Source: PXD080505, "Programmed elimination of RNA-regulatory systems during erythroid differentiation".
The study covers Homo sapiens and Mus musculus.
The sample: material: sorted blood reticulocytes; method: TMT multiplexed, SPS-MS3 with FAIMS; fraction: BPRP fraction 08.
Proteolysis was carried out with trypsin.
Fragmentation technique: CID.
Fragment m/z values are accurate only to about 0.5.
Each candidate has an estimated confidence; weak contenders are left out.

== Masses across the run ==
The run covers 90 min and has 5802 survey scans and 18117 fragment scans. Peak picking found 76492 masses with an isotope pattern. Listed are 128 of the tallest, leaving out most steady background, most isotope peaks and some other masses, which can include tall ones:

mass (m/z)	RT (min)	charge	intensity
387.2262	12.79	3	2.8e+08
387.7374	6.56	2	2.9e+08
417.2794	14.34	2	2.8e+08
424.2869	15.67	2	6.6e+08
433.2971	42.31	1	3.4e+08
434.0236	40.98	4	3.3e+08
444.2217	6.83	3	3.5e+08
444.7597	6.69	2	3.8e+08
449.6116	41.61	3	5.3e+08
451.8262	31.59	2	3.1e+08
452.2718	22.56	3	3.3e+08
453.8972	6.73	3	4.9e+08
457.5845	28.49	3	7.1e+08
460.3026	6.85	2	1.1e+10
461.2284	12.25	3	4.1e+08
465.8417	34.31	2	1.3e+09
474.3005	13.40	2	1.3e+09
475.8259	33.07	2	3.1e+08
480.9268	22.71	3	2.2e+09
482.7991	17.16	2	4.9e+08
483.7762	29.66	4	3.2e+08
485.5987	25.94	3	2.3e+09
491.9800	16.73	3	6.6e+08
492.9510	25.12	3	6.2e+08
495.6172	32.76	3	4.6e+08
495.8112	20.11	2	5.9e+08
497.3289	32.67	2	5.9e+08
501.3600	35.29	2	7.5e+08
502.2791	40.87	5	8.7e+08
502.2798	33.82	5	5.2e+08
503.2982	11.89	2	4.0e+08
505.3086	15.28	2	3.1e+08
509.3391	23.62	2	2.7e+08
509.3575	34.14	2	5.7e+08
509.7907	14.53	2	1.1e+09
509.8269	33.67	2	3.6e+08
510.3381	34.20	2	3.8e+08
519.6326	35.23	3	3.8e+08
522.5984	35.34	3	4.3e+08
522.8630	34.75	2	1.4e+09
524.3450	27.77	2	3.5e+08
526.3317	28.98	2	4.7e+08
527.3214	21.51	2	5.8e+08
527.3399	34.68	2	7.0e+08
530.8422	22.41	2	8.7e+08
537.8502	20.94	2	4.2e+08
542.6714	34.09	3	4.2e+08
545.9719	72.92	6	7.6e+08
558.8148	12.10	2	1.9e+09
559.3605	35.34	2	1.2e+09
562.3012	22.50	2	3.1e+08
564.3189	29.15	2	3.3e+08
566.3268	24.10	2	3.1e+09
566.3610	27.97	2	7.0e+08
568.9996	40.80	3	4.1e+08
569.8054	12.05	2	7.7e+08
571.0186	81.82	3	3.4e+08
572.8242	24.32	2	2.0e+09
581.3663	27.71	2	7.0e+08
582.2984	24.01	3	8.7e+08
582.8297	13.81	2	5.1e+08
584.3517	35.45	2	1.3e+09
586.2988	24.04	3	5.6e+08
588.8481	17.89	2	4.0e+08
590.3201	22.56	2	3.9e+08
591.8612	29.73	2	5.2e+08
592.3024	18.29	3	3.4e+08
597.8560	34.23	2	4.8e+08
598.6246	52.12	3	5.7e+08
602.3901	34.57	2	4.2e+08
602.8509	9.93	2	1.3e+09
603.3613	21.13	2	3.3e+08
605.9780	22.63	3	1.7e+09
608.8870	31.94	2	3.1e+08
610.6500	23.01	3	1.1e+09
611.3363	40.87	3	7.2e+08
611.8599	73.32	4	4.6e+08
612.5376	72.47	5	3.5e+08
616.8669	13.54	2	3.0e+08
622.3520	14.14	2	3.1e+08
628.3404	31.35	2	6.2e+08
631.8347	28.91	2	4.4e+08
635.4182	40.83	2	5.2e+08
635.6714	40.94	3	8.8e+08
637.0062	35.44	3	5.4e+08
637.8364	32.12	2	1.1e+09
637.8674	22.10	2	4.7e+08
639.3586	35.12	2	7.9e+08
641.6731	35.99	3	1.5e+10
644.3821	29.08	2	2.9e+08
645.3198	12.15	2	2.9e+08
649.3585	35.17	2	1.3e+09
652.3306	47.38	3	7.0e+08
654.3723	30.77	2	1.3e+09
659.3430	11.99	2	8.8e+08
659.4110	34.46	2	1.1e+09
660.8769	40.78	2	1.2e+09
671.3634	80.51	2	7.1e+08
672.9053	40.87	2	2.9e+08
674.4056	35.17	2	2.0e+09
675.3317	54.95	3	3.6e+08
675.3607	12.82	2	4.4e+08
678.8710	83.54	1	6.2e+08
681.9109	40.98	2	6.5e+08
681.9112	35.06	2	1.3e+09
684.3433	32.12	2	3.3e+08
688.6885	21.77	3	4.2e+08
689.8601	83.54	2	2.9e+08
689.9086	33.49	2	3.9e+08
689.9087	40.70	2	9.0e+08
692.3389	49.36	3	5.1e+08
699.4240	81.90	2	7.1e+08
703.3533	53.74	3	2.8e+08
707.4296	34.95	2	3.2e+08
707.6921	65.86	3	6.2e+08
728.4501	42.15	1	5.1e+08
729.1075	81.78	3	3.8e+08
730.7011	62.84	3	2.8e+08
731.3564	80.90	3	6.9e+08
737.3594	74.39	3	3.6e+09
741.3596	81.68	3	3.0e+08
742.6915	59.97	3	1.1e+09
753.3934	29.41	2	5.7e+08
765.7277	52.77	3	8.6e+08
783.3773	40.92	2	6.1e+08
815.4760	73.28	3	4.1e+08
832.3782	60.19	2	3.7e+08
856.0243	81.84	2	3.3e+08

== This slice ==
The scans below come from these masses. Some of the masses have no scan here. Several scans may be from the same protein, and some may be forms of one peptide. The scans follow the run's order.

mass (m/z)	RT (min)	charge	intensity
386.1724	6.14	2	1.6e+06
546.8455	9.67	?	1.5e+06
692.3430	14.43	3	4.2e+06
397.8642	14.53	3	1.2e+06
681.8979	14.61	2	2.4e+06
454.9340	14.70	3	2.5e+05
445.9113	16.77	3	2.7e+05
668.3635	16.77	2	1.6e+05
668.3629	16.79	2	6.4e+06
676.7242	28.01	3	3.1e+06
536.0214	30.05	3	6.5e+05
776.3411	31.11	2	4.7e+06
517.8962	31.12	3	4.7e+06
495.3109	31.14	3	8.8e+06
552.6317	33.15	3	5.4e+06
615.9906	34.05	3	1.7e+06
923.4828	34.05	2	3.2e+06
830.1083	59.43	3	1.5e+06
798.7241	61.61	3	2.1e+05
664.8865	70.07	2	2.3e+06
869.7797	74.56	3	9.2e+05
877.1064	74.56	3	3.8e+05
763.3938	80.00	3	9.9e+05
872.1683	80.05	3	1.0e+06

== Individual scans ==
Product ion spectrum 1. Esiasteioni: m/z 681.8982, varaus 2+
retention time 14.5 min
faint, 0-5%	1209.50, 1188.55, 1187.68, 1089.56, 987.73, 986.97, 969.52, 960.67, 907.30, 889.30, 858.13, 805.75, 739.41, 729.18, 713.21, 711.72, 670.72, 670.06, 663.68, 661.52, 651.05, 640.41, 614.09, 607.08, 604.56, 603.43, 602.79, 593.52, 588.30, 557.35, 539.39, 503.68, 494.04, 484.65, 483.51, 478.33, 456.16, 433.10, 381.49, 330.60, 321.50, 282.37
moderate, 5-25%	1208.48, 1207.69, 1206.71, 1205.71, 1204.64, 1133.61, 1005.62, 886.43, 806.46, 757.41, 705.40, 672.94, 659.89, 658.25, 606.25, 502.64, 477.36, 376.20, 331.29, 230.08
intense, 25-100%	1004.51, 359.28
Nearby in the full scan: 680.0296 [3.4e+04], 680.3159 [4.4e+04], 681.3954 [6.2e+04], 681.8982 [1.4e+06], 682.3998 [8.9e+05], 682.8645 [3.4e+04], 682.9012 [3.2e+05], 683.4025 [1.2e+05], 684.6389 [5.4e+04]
Best candidate: [TMT6plex]-EPTTVETK[TMT6plex]
Reliability: 99%
Protein: E3 ubiquitin-protein ligase makorin-1 (Mkrn1, Q9QXP6)
Assignments: 331.29 [a1], 359.28 [b1], 376.20 [y1], 477.36 [y2], 478.33 [y2 M+1], 502.64 [y7^2+], 557.35 [b3], 588.30 [y3-18], 606.25 [y3], 607.08 [y3 M+1], 640.41 [b4-18], 658.25 [b4], 672.94 [precursor-18^2+], 705.40 [y4], 757.41 [b5], 806.46 [y5], 886.43 [b6], 1004.51 [y7], 1005.62 [y7 M+1]

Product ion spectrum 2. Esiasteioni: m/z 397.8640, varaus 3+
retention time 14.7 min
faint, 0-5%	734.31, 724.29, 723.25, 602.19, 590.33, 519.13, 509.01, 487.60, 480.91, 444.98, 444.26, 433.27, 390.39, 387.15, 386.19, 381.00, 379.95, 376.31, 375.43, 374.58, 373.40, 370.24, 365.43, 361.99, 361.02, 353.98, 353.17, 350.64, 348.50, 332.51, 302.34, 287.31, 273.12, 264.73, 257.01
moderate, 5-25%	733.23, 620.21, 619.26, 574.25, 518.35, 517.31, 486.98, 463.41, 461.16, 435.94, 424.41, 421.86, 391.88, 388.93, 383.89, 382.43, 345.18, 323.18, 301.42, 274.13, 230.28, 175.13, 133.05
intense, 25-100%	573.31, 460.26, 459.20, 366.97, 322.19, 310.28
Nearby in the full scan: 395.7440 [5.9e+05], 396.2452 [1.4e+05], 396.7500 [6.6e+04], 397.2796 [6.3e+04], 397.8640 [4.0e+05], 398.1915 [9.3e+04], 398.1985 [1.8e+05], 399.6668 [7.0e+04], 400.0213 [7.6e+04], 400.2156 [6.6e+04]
Best candidate: [TMT6plex]-DDLC[Carbamidomethyl]HFR
Reliability: 99%
Protein: RB1-inducible coiled-coil protein 1 (Rb1cc1, Q9ESK9)
Assignments: 175.13 [y1], 230.28 [y3^2+], 310.28 [y4^2+], 322.19 [y2], 345.18 [b1], 366.97 [y5^2+ or b4^2+], 391.88 [precursor-18^3+], 424.41 [y6^2+], 459.20 [y3], 460.26 [b2], 461.16 [b2 M+1], 573.31 [b3], 574.25 [b3 M+1], 619.26 [y4], 620.21 [y4 M+1], 733.23 [b4], 734.31 [b4 M+1]

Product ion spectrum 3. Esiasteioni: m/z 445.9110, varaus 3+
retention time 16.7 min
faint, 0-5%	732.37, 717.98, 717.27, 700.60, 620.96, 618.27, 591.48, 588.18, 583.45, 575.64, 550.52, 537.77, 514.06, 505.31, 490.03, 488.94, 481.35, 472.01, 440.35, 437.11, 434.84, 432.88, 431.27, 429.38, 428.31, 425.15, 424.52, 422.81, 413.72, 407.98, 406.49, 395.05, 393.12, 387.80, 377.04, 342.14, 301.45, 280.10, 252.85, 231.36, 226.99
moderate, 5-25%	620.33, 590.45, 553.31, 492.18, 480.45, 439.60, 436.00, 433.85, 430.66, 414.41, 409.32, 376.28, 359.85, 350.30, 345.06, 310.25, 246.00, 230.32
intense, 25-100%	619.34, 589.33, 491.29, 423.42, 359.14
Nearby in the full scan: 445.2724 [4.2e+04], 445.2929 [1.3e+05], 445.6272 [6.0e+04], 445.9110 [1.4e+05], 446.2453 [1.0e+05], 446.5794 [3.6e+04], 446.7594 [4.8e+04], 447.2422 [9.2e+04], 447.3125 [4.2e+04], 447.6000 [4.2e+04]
Best candidate: [TMT6plex]-YPEPEDK[TMT6plex]
Reliability: 99%
Protein: NAD-dependent malic enzyme, mitochondrial (Me2, Q99KE1)
Assignments: 359.14 [y4^2+ or b4^2+], 376.28 [y1], 393.12 [b1], 423.42 [b5^2+], 491.29 [y2], 492.18 [y2 M+1], 619.34 [b3]

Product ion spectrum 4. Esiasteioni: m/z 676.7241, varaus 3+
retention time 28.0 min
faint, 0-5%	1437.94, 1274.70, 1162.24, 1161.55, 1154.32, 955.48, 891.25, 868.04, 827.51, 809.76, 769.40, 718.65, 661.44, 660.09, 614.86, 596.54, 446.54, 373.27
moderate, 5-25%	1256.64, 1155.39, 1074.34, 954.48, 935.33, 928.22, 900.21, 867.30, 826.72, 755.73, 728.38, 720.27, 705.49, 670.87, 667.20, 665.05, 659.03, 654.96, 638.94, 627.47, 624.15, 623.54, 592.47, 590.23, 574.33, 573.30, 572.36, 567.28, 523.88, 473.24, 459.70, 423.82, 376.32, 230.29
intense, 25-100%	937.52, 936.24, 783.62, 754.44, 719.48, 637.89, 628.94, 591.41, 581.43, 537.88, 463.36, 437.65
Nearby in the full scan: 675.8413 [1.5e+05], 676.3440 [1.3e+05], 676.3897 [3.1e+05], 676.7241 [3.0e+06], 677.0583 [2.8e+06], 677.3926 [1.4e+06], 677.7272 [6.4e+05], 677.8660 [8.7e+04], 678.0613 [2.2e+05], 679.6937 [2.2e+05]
Best candidate: [TMT6plex]-SK[TMT6plex]AEAESLYQSK[TMT6plex]
Reliability: 99%
Protein: Keratin, type II cytoskeletal 1 (KRT1, P04264, Homo sapiens) (or a close relative), a common contaminant
Assignments: 373.27 [b3^2+], 376.32 [y1], 437.65 [b4^2+], 463.36 [y2], 473.24 [b5^2+], 537.88 [b6^2+], 572.36 [b7-18^2+], 574.33 [y3-17], 581.43 [b7^2+], 591.41 [y3], 592.47 [y3 M+1], 628.94 [b8-18^2+], 637.89 [b8^2+], 670.87 [precursor-18^3+], 719.48 [b9^2+], 754.44 [y4], 783.62 [b10^2+], 937.52 [y6-17], 954.48 [y6], 955.48 [y6 M+1], 1161.55 [b7], 1274.70 [b8], 1437.94 [b9]

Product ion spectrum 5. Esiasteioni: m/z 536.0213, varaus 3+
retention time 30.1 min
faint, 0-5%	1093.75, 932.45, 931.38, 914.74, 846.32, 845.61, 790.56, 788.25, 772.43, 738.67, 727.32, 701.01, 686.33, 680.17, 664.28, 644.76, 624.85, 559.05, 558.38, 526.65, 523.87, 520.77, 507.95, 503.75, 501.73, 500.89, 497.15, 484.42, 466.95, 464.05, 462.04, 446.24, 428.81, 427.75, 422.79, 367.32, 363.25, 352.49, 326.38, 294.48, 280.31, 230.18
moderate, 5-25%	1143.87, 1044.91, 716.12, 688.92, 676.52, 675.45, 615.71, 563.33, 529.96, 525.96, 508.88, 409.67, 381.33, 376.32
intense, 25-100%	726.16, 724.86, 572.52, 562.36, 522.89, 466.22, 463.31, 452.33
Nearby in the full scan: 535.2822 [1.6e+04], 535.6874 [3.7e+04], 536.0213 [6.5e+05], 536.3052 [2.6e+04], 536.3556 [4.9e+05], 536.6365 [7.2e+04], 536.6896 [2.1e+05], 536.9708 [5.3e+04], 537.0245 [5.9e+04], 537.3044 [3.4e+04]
Best candidate: [TMT6plex]-K[TMT6plex]SSGLIVSK[TMT6plex]
Reliability: 99%
Protein: Dipeptidyl peptidase 9 (Dpp9, Q8BVG4)
Assignments: 376.32 [y1], 381.33 [b3^2+], 409.67 [b4^2+], 463.31 [y2], 466.22 [b5^2+], 522.89 [b6^2+], 562.36 [y3], 563.33 [y3 M+1], 572.52 [b7^2+], 675.45 [y4], 676.52 [y4 M+1], 845.61 [y6], 1143.87 [b7]

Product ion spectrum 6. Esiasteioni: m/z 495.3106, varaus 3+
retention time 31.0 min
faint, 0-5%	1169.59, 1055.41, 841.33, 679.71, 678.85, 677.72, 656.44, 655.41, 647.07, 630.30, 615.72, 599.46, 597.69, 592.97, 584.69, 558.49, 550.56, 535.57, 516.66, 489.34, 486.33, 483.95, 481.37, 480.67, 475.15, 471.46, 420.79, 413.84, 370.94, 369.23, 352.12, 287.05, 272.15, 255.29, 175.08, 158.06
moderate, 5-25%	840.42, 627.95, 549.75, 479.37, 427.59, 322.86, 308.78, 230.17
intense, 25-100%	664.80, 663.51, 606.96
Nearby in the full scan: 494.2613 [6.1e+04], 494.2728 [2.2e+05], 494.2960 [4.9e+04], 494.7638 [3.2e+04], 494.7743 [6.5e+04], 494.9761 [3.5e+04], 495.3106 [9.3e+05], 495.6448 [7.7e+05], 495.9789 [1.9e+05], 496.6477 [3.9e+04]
Best candidate: [TMT6plex]-GK[TMT6plex]PLMLNPR
Reliability: 99%
Protein: NAD-dependent malic enzyme, mitochondrial (Me2, Q99KE1)
Assignments: 272.15 [y2], 322.86 [b2^2+], 369.23 [y3-17], 427.59 [b4^2+], 489.34 [precursor-18^3+], 549.75 [b6^2+], 606.96 [b7^2+], 630.30 [y5], 655.41 [b8^2+], 840.42 [y7], 841.33 [y7 M+1]

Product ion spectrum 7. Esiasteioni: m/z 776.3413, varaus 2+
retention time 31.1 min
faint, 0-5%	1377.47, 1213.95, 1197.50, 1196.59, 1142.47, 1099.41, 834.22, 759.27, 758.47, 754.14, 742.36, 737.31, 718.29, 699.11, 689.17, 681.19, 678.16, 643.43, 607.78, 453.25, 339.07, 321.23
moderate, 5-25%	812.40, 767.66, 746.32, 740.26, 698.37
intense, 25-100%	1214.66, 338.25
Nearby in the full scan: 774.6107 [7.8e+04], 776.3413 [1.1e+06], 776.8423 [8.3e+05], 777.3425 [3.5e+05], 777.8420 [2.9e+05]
Best candidate: [TMT6plex]-NMQDMVEDYR + a sodium ion in place of a proton (+21.982 Da) (site open)
Reliability: 90%
Protein: Keratin, type II cytoskeletal 1 (KRT1, P04264, Homo sapiens) (or a close relative), a common contaminant
Assignments: 321.23 [y2-17], 338.25 [y2], 453.25 [y3], 740.26 [b4], 767.66 [precursor-18^2+], 812.40 [y6], 1099.41 [b7], 1196.59 [b8-18], 1214.66 [b8]

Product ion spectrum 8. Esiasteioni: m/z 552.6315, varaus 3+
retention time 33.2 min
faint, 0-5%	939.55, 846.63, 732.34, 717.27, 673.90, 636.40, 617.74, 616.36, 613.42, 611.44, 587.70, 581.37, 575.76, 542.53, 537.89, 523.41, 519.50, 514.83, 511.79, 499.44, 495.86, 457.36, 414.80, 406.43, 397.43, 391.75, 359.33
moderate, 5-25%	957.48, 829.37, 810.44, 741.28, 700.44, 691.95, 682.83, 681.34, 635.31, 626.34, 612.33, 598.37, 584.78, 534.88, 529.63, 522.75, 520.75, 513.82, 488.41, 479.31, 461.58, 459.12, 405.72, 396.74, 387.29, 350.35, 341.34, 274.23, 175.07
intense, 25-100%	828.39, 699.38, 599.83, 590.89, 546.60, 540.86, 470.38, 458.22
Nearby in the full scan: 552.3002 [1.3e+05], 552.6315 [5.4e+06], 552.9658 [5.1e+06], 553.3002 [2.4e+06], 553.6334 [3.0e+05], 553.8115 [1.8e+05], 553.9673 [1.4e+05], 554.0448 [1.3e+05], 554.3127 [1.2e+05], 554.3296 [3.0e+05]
Best candidate: unidentified

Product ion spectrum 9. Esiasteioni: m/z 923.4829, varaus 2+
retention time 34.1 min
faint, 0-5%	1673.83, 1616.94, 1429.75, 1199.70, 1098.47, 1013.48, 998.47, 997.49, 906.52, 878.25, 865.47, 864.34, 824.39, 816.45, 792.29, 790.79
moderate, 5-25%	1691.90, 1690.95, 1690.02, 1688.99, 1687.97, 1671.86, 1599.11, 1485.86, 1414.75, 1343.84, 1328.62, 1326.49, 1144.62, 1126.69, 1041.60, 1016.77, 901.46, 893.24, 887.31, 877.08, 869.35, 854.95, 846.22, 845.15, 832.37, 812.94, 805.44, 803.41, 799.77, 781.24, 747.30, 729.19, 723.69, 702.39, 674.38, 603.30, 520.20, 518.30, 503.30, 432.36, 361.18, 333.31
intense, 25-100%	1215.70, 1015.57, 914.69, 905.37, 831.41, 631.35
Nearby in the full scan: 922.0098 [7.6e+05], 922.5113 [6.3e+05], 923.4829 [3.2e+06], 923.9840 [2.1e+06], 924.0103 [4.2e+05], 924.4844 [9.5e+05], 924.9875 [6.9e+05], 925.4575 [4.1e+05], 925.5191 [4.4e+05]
Best candidate: [TMT6plex]-MAAQAEPIGTETLER
Reliability: 99%
Protein: Hemoglobin subunit zeta (Hbz, P06467) (or a close relative)
Assignments: 333.31 [a1], 361.18 [b1], 432.36 [b2], 503.30 [b3], 518.30 [y4], 603.30 [a4], 631.35 [b4], 674.38 [a5], 702.39 [b5], 803.41 [a6], 805.44 [y7], 831.41 [b6], 832.37 [b6 M+1], 901.46 [y8-17], 914.69 [precursor-18^2+], 997.49 [y9-18], 998.47 [y9-17], 1015.57 [y9], 1041.60 [b8], 1098.47 [b9], 1126.69 [y10-18], 1144.62 [y10], 1199.70 [b10], 1215.70 [y11], 1328.62 [b11], 1343.84 [y12], 1414.75 [y13], 1429.75 [b12], 1485.86 [y14], 1671.86 [b14]

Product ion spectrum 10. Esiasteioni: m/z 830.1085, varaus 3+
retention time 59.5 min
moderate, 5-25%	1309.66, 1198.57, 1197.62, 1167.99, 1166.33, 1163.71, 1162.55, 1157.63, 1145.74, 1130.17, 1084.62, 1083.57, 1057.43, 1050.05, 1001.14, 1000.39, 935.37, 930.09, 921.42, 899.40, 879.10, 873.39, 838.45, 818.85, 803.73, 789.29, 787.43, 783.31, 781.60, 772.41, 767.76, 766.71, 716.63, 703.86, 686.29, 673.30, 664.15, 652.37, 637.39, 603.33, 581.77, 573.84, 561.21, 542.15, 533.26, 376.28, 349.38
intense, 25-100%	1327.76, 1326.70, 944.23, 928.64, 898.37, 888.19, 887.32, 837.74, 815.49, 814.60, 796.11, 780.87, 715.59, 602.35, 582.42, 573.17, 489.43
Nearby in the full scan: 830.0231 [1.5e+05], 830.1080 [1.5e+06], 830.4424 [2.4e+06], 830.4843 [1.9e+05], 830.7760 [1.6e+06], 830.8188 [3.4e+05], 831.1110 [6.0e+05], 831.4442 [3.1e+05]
Best candidate: [TMT6plex]-C[Carbamidomethyl]VYMDNANEPHNVIILK[TMT6plex]
Reliability: 99%
Protein: Zinc finger ZZ-type and EF-hand domain-containing protein 1 (Zzef1, Q5SSH7)
Assignments: 376.28 [y1], 489.43 [y2], 581.77 [y8^2+], 602.35 [y3], 603.33 [y3 M+1], 637.39 [y9-18^2+], 652.37 [b3], 664.15 [b9^2+], 715.59 [y4], 716.63 [y4 M+1], 780.87 [b11^2+], 783.31 [b4], 796.11 [y12^2+], 814.60 [y5], 837.74 [b12^2+], 887.32 [b13^2+], 898.37 [b5], 899.40 [b5 M+1], 928.64 [y6], 944.23 [b14^2+], 1000.39 [y15^2+ or b15^2+], 1050.05 [y16^2+], 1057.43 [b16^2+], 1083.57 [b7], 1084.62 [b7 M+1], 1145.74 [y8-17], 1197.62 [b8], 1198.57 [b8 M+1], 1309.66 [b9-17], 1326.70 [b9], 1327.76 [b9 M+1]

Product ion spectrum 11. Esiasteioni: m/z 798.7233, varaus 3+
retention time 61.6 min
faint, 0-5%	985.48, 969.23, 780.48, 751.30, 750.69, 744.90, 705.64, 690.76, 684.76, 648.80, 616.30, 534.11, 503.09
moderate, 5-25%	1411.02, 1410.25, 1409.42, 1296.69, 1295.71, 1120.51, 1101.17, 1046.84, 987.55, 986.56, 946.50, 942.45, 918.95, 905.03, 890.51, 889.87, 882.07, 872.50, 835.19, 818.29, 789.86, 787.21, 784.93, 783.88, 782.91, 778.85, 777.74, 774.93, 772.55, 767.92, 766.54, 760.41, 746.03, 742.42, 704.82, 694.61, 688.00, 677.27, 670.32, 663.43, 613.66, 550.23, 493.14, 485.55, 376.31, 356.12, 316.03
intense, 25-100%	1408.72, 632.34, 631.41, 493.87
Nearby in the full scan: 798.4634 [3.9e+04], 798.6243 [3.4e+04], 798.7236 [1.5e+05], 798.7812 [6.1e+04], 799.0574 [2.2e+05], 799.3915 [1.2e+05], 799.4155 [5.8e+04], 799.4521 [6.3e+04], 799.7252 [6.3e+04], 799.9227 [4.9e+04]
Best candidate: NGMTVLM[Oxidation]MGSADALPEEPSAK[TMT6plex]
Reliability: 70%
Other contenders: NGMTVLMM[Oxidation]GSADALPEEPSAK[TMT6plex], probability 20%; NGM[Oxidation]TVLMMGSADALPEEPSAK[TMT6plex], probability 10%
The peaks do not settle the modification site.
Protein: Ubiquitin carboxyl-terminal hydrolase 14 (Usp14, Q9JMA1)
Assignments for the leading candidate: 376.31 [y1], 493.87 [y7^2+], 550.23 [y8^2+], 616.30 [b6], 631.41 [y4], 632.34 [y4 M+1], 704.82 [b14^2+], 760.41 [y5], 872.50 [y6-17], 889.87 [y15^2+], 946.50 [y16^2+], 986.56 [y7], 987.55 [y7 M+1], 1295.71 [b13], 1296.69 [b13 M+1], 1408.72 [b14]

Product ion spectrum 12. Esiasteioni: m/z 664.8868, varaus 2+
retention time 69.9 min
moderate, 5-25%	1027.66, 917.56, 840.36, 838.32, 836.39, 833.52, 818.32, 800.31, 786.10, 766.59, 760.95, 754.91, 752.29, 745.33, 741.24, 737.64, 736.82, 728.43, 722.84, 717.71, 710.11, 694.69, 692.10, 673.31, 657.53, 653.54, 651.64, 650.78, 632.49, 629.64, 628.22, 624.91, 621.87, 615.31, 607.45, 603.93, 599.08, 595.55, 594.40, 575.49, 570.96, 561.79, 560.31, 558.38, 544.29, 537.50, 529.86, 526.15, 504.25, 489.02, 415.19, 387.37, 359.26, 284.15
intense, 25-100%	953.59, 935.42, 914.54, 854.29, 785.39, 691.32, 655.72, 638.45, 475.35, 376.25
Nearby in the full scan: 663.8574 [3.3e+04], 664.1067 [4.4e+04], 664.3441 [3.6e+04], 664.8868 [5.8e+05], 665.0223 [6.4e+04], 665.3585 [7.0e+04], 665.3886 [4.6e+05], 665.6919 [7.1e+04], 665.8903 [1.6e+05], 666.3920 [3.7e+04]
Best candidate: STLLEFYVK[TMT6plex]
Reliability: 99%
Protein: Stalled ribosome sensor GCN1 (Gcn1, E9PVA8)
Assignments: 284.15 [b3-18], 359.26 [y1-17], 376.25 [y1], 415.19 [b4], 475.35 [y2], 544.29 [b5], 570.96 [y7^2+], 638.45 [y3], 655.72 [precursor-18^2+], 673.31 [b6-18], 691.32 [b6], 785.39 [y4], 836.39 [b7-18], 854.29 [b7], 914.54 [y5], 935.42 [b8-18], 953.59 [b8], 1027.66 [y6]

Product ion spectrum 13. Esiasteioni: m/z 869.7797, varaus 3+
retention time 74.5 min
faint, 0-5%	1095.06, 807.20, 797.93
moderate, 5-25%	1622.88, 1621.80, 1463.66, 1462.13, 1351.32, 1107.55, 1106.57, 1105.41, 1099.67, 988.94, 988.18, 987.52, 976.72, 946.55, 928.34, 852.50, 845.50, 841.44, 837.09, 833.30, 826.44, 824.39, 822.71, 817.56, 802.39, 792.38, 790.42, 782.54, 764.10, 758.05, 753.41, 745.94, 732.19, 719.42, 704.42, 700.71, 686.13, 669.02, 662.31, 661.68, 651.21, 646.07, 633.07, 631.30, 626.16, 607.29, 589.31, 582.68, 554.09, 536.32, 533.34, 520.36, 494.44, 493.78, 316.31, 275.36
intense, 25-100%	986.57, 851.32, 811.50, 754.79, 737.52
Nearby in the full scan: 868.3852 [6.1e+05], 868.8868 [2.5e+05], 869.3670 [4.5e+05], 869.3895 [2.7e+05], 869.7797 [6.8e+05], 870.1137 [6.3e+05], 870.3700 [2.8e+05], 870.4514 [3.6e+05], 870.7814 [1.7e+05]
Best candidate: [TMT6plex]-NGMTVLMMGSADALPEEPSAK[TMT6plex]
Reliability: 90%
Protein: Ubiquitin carboxyl-terminal hydrolase 14 (Usp14, Q9JMA1)
Assignments: 493.78 [y7^2+], 626.16 [b10^2+], 631.30 [y4], 661.68 [b11^2+], 704.42 [a5], 719.42 [b12^2+], 745.94 [b13-18^2+], 754.79 [b13^2+], 802.39 [b14-18^2+], 811.50 [b14^2+], 817.56 [a6], 845.50 [b6], 851.32 [b15-18^2+], 976.72 [b7], 986.57 [y7], 987.52 [y7 M+1], 988.18 [y17^2+], 988.94 [b17^2+], 1095.06 [y19-18^2+], 1099.67 [y8], 1107.55 [b8], 1621.80 [b14], 1622.88 [b14 M+1]

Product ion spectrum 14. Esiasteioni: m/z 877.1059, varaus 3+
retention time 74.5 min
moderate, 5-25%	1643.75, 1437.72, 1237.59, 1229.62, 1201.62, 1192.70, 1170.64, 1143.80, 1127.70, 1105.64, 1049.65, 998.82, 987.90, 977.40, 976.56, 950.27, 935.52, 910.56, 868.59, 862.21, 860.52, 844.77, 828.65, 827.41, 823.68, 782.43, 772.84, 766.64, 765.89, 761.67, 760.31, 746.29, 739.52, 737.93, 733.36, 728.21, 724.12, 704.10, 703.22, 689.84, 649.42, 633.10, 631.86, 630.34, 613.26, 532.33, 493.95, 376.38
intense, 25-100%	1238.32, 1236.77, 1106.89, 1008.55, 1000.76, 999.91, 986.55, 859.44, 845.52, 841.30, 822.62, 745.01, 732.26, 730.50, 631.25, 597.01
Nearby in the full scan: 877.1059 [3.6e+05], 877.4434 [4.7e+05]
Best candidate: no peptide assigned

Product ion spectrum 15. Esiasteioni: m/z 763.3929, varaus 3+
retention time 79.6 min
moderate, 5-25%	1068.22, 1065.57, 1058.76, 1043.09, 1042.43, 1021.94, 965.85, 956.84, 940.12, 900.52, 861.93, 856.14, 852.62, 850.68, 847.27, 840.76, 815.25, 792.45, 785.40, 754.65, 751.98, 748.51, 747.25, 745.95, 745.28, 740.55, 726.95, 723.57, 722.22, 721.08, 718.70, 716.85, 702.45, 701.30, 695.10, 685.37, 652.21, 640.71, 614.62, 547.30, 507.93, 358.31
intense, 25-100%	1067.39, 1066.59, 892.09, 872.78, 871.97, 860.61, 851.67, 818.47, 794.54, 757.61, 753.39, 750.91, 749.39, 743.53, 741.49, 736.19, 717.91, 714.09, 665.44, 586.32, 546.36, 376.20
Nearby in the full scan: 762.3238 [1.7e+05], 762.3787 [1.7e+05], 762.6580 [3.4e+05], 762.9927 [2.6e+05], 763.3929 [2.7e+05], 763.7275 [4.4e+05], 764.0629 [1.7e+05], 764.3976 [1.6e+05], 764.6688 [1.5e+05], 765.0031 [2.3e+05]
Best candidate: [TMT6plex]-QLDDEEVSEFALDGLK[TMT6plex] + a sodium ion in place of a proton (+21.982 Da) (site open)
Reliability: 35%
Protein: Stalled ribosome sensor GCN1 (Gcn1, E9PVA8), if the peptide is right
Assignments: 358.31 [b1 or y1-18], 376.20 [y1], 546.36 [y3], 547.30 [y3 M+1], 586.32 [b3], 701.30 [b4], 722.22 [b10^2+], 794.54 [y12^2+], 851.67 [y13^2+], 871.97 [b13^2+], 900.52 [b14^2+ or y14-18^2+], 956.84 [b15^2+ or y15-18^2+], 965.85 [y15^2+]

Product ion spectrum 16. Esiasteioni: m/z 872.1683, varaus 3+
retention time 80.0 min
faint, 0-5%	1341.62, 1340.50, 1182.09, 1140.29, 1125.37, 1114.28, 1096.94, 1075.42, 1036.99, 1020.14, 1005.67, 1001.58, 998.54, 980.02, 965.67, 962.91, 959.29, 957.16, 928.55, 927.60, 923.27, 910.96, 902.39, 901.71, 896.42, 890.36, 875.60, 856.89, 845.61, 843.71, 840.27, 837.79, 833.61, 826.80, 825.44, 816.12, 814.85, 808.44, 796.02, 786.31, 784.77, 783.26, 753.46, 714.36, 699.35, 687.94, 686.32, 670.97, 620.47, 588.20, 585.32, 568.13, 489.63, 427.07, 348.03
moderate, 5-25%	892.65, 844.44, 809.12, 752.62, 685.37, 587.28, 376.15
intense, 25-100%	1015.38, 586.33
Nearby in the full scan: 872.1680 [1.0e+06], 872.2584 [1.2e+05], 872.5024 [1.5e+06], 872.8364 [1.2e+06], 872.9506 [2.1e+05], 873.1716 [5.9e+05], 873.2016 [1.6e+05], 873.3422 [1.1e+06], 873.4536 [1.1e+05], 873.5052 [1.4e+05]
Best candidate: [TMT6plex]-VGTVVTPDNDIYIAGGQVPLK[TMT6plex]
Reliability: 90%
Protein: Kelch repeat and BTB domain-containing protein 2 (Kbtbd2, G3X9X1)
Assignments: 376.15 [y1], 586.33 [y3 or b4], 685.37 [y4 or b5], 786.31 [b6], 809.12 [y13^2+ or b13^2+], 844.44 [b14^2+], 892.65 [b16-18^2+], 927.60 [y7], 1015.38 [y17^2+ or b18^2+]

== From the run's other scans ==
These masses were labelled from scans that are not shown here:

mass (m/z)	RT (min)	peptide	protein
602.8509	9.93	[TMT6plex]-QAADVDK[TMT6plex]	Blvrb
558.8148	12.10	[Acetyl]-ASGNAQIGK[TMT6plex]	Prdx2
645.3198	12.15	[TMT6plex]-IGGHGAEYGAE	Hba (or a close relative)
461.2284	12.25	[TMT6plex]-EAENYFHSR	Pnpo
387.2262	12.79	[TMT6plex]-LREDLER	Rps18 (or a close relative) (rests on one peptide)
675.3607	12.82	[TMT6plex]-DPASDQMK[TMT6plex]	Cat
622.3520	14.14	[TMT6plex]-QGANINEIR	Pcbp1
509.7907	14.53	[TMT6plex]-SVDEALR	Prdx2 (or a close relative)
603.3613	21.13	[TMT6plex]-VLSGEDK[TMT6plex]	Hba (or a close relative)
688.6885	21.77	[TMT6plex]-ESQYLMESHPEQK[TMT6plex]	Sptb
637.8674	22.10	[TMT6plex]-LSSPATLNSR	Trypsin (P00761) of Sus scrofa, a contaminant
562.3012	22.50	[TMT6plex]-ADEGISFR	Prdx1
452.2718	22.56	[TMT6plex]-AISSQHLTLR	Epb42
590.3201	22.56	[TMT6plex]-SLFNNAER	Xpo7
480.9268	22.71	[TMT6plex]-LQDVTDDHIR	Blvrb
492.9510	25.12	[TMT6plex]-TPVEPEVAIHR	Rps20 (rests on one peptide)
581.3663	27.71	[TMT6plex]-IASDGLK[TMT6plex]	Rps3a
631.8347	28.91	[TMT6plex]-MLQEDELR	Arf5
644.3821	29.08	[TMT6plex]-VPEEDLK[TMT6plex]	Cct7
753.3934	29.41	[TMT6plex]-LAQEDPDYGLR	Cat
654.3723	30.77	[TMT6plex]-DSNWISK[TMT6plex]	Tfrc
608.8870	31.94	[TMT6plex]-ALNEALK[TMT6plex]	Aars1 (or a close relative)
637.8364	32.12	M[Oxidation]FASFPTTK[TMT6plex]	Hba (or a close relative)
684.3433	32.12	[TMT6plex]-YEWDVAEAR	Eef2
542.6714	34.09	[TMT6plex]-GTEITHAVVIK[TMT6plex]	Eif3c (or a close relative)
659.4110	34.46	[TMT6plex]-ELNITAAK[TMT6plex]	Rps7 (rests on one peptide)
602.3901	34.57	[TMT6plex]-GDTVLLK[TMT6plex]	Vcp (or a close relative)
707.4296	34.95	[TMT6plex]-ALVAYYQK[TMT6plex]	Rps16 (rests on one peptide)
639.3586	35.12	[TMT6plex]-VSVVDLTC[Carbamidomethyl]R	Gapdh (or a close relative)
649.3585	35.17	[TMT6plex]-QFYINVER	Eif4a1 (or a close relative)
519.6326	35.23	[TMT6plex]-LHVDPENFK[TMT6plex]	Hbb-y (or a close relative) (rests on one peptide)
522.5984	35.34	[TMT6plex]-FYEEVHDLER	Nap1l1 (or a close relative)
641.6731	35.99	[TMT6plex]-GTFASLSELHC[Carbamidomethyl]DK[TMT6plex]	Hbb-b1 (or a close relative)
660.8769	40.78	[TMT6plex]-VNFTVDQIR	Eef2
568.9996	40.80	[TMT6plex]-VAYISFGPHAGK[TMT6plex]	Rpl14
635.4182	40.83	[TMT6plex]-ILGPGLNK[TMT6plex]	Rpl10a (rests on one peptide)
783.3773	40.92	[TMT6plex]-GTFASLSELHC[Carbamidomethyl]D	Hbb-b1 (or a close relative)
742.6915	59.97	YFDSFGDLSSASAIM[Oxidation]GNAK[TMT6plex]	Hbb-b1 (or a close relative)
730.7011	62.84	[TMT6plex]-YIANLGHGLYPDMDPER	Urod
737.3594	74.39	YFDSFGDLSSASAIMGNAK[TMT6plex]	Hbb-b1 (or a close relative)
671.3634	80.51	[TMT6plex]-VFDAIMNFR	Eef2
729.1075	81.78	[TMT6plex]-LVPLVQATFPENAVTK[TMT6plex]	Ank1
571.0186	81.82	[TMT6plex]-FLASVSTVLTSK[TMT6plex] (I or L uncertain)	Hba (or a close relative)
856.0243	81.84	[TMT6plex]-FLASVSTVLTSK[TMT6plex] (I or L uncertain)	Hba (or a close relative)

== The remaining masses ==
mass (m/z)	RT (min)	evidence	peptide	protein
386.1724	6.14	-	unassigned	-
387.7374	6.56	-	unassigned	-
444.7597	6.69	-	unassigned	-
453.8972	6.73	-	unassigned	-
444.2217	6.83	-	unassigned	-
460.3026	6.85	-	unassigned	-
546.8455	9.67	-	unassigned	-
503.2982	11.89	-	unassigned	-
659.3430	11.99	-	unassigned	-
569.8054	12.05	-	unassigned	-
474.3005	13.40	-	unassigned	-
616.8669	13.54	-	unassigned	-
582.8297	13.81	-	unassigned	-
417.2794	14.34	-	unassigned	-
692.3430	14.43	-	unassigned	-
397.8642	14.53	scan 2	[TMT6plex]-DDLC[Carbamidomethyl]HFR	Rb1cc1
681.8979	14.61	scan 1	[TMT6plex]-EPTTVETK[TMT6plex]	Mkrn1
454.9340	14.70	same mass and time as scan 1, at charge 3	[TMT6plex]-EPTTVETK[TMT6plex]	Mkrn1
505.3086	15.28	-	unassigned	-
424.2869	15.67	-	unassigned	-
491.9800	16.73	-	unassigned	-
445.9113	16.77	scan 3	[TMT6plex]-YPEPEDK[TMT6plex]	Me2
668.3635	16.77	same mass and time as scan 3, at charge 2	[TMT6plex]-YPEPEDK[TMT6plex]	Me2
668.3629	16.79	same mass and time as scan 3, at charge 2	[TMT6plex]-YPEPEDK[TMT6plex]	Me2
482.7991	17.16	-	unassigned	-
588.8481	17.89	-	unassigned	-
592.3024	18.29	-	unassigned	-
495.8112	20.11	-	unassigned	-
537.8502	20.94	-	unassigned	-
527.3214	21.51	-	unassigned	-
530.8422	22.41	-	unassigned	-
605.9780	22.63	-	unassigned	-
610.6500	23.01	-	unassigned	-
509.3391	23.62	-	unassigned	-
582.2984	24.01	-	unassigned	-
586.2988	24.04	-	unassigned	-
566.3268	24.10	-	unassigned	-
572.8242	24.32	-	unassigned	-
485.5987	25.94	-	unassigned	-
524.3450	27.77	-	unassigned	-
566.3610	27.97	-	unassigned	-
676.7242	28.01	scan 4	[TMT6plex]-SK[TMT6plex]AEAESLYQSK[TMT6plex]	KRT1 of Homo sapiens (or a close relative), a contaminant
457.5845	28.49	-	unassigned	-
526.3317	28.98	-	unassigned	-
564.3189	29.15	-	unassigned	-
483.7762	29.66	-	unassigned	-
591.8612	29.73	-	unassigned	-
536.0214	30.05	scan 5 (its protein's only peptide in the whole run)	[TMT6plex]-K[TMT6plex]SSGLIVSK[TMT6plex]	Dpp9 (rests on one peptide)
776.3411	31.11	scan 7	[TMT6plex]-NMQDMVEDYR plus a sodium ion in place of a proton (+21.982 Da), site not determined	KRT1 of Homo sapiens (or a close relative), a contaminant
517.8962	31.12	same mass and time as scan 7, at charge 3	[TMT6plex]-NMQDMVEDYR with a sodium ion in place of a proton (+21.982 Da) (unlocalised)	KRT1 of Homo sapiens (or a close relative), a contaminant
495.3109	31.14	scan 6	[TMT6plex]-GK[TMT6plex]PLMLNPR	Me2
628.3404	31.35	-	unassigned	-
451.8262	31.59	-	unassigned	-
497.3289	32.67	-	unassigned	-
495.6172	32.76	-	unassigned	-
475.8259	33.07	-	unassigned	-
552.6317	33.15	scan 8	unassigned	-
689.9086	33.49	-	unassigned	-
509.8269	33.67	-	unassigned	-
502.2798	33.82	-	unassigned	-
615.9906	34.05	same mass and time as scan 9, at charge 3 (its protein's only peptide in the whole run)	[TMT6plex]-MAAQAEPIGTETLER	Hbz (or a close relative) (rests on one peptide)
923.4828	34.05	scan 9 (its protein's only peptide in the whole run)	[TMT6plex]-MAAQAEPIGTETLER	Hbz (or a close relative) (rests on one peptide)
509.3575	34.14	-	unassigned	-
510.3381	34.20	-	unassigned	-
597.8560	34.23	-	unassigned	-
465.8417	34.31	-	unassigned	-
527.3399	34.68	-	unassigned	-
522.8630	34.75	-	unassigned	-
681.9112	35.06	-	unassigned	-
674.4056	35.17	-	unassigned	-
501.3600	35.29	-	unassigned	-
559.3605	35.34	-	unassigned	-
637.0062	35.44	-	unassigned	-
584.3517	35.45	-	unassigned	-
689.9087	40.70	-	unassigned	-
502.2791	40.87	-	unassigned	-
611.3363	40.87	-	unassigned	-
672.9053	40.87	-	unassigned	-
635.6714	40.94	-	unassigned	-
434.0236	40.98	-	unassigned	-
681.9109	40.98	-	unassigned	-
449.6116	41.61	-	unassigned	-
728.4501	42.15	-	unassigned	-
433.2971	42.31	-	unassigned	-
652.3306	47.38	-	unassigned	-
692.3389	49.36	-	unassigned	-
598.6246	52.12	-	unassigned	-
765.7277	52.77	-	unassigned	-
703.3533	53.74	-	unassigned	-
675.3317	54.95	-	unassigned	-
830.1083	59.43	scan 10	[TMT6plex]-C[Carbamidomethyl]VYMDNANEPHNVIILK[TMT6plex]	Zzef1
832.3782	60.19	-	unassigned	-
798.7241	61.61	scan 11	NGMTVLM[Oxidation]MGSADALPEEPSAK[TMT6plex] (site uncertain)	Usp14
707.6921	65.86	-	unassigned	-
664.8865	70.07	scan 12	STLLEFYVK[TMT6plex]	Gcn1
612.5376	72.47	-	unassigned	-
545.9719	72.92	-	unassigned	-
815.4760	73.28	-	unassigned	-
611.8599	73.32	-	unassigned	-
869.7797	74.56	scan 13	[TMT6plex]-NGMTVLMMGSADALPEEPSAK[TMT6plex]	Usp14
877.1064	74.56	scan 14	unassigned	-
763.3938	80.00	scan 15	[TMT6plex]-QLDDEEVSEFALDGLK[TMT6plex], carrying a sodium ion in place of a proton (+21.982 Da) at an undetermined site (only a guess)	Gcn1, if the peptide is right
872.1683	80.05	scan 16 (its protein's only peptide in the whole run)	[TMT6plex]-VGTVVTPDNDIYIAGGQVPLK[TMT6plex]	Kbtbd2 (rests on one peptide)
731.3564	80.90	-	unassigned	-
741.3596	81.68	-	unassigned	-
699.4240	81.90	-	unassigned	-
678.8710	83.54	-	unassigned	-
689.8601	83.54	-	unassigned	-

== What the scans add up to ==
- Scans 3 and 6: 2 peptides of NAD-dependent malic enzyme, mitochondrial (Me2, Q99KE1). These scans cover residues 25-33 and 543-549 of its 589 residues.
- Scans 4 and 7: 2 peptides of Keratin, type II cytoskeletal 1 (KRT1, P04264, Homo sapiens), a common contaminant. These scans cover residues 258-267 and 365-376 of its 644 residues.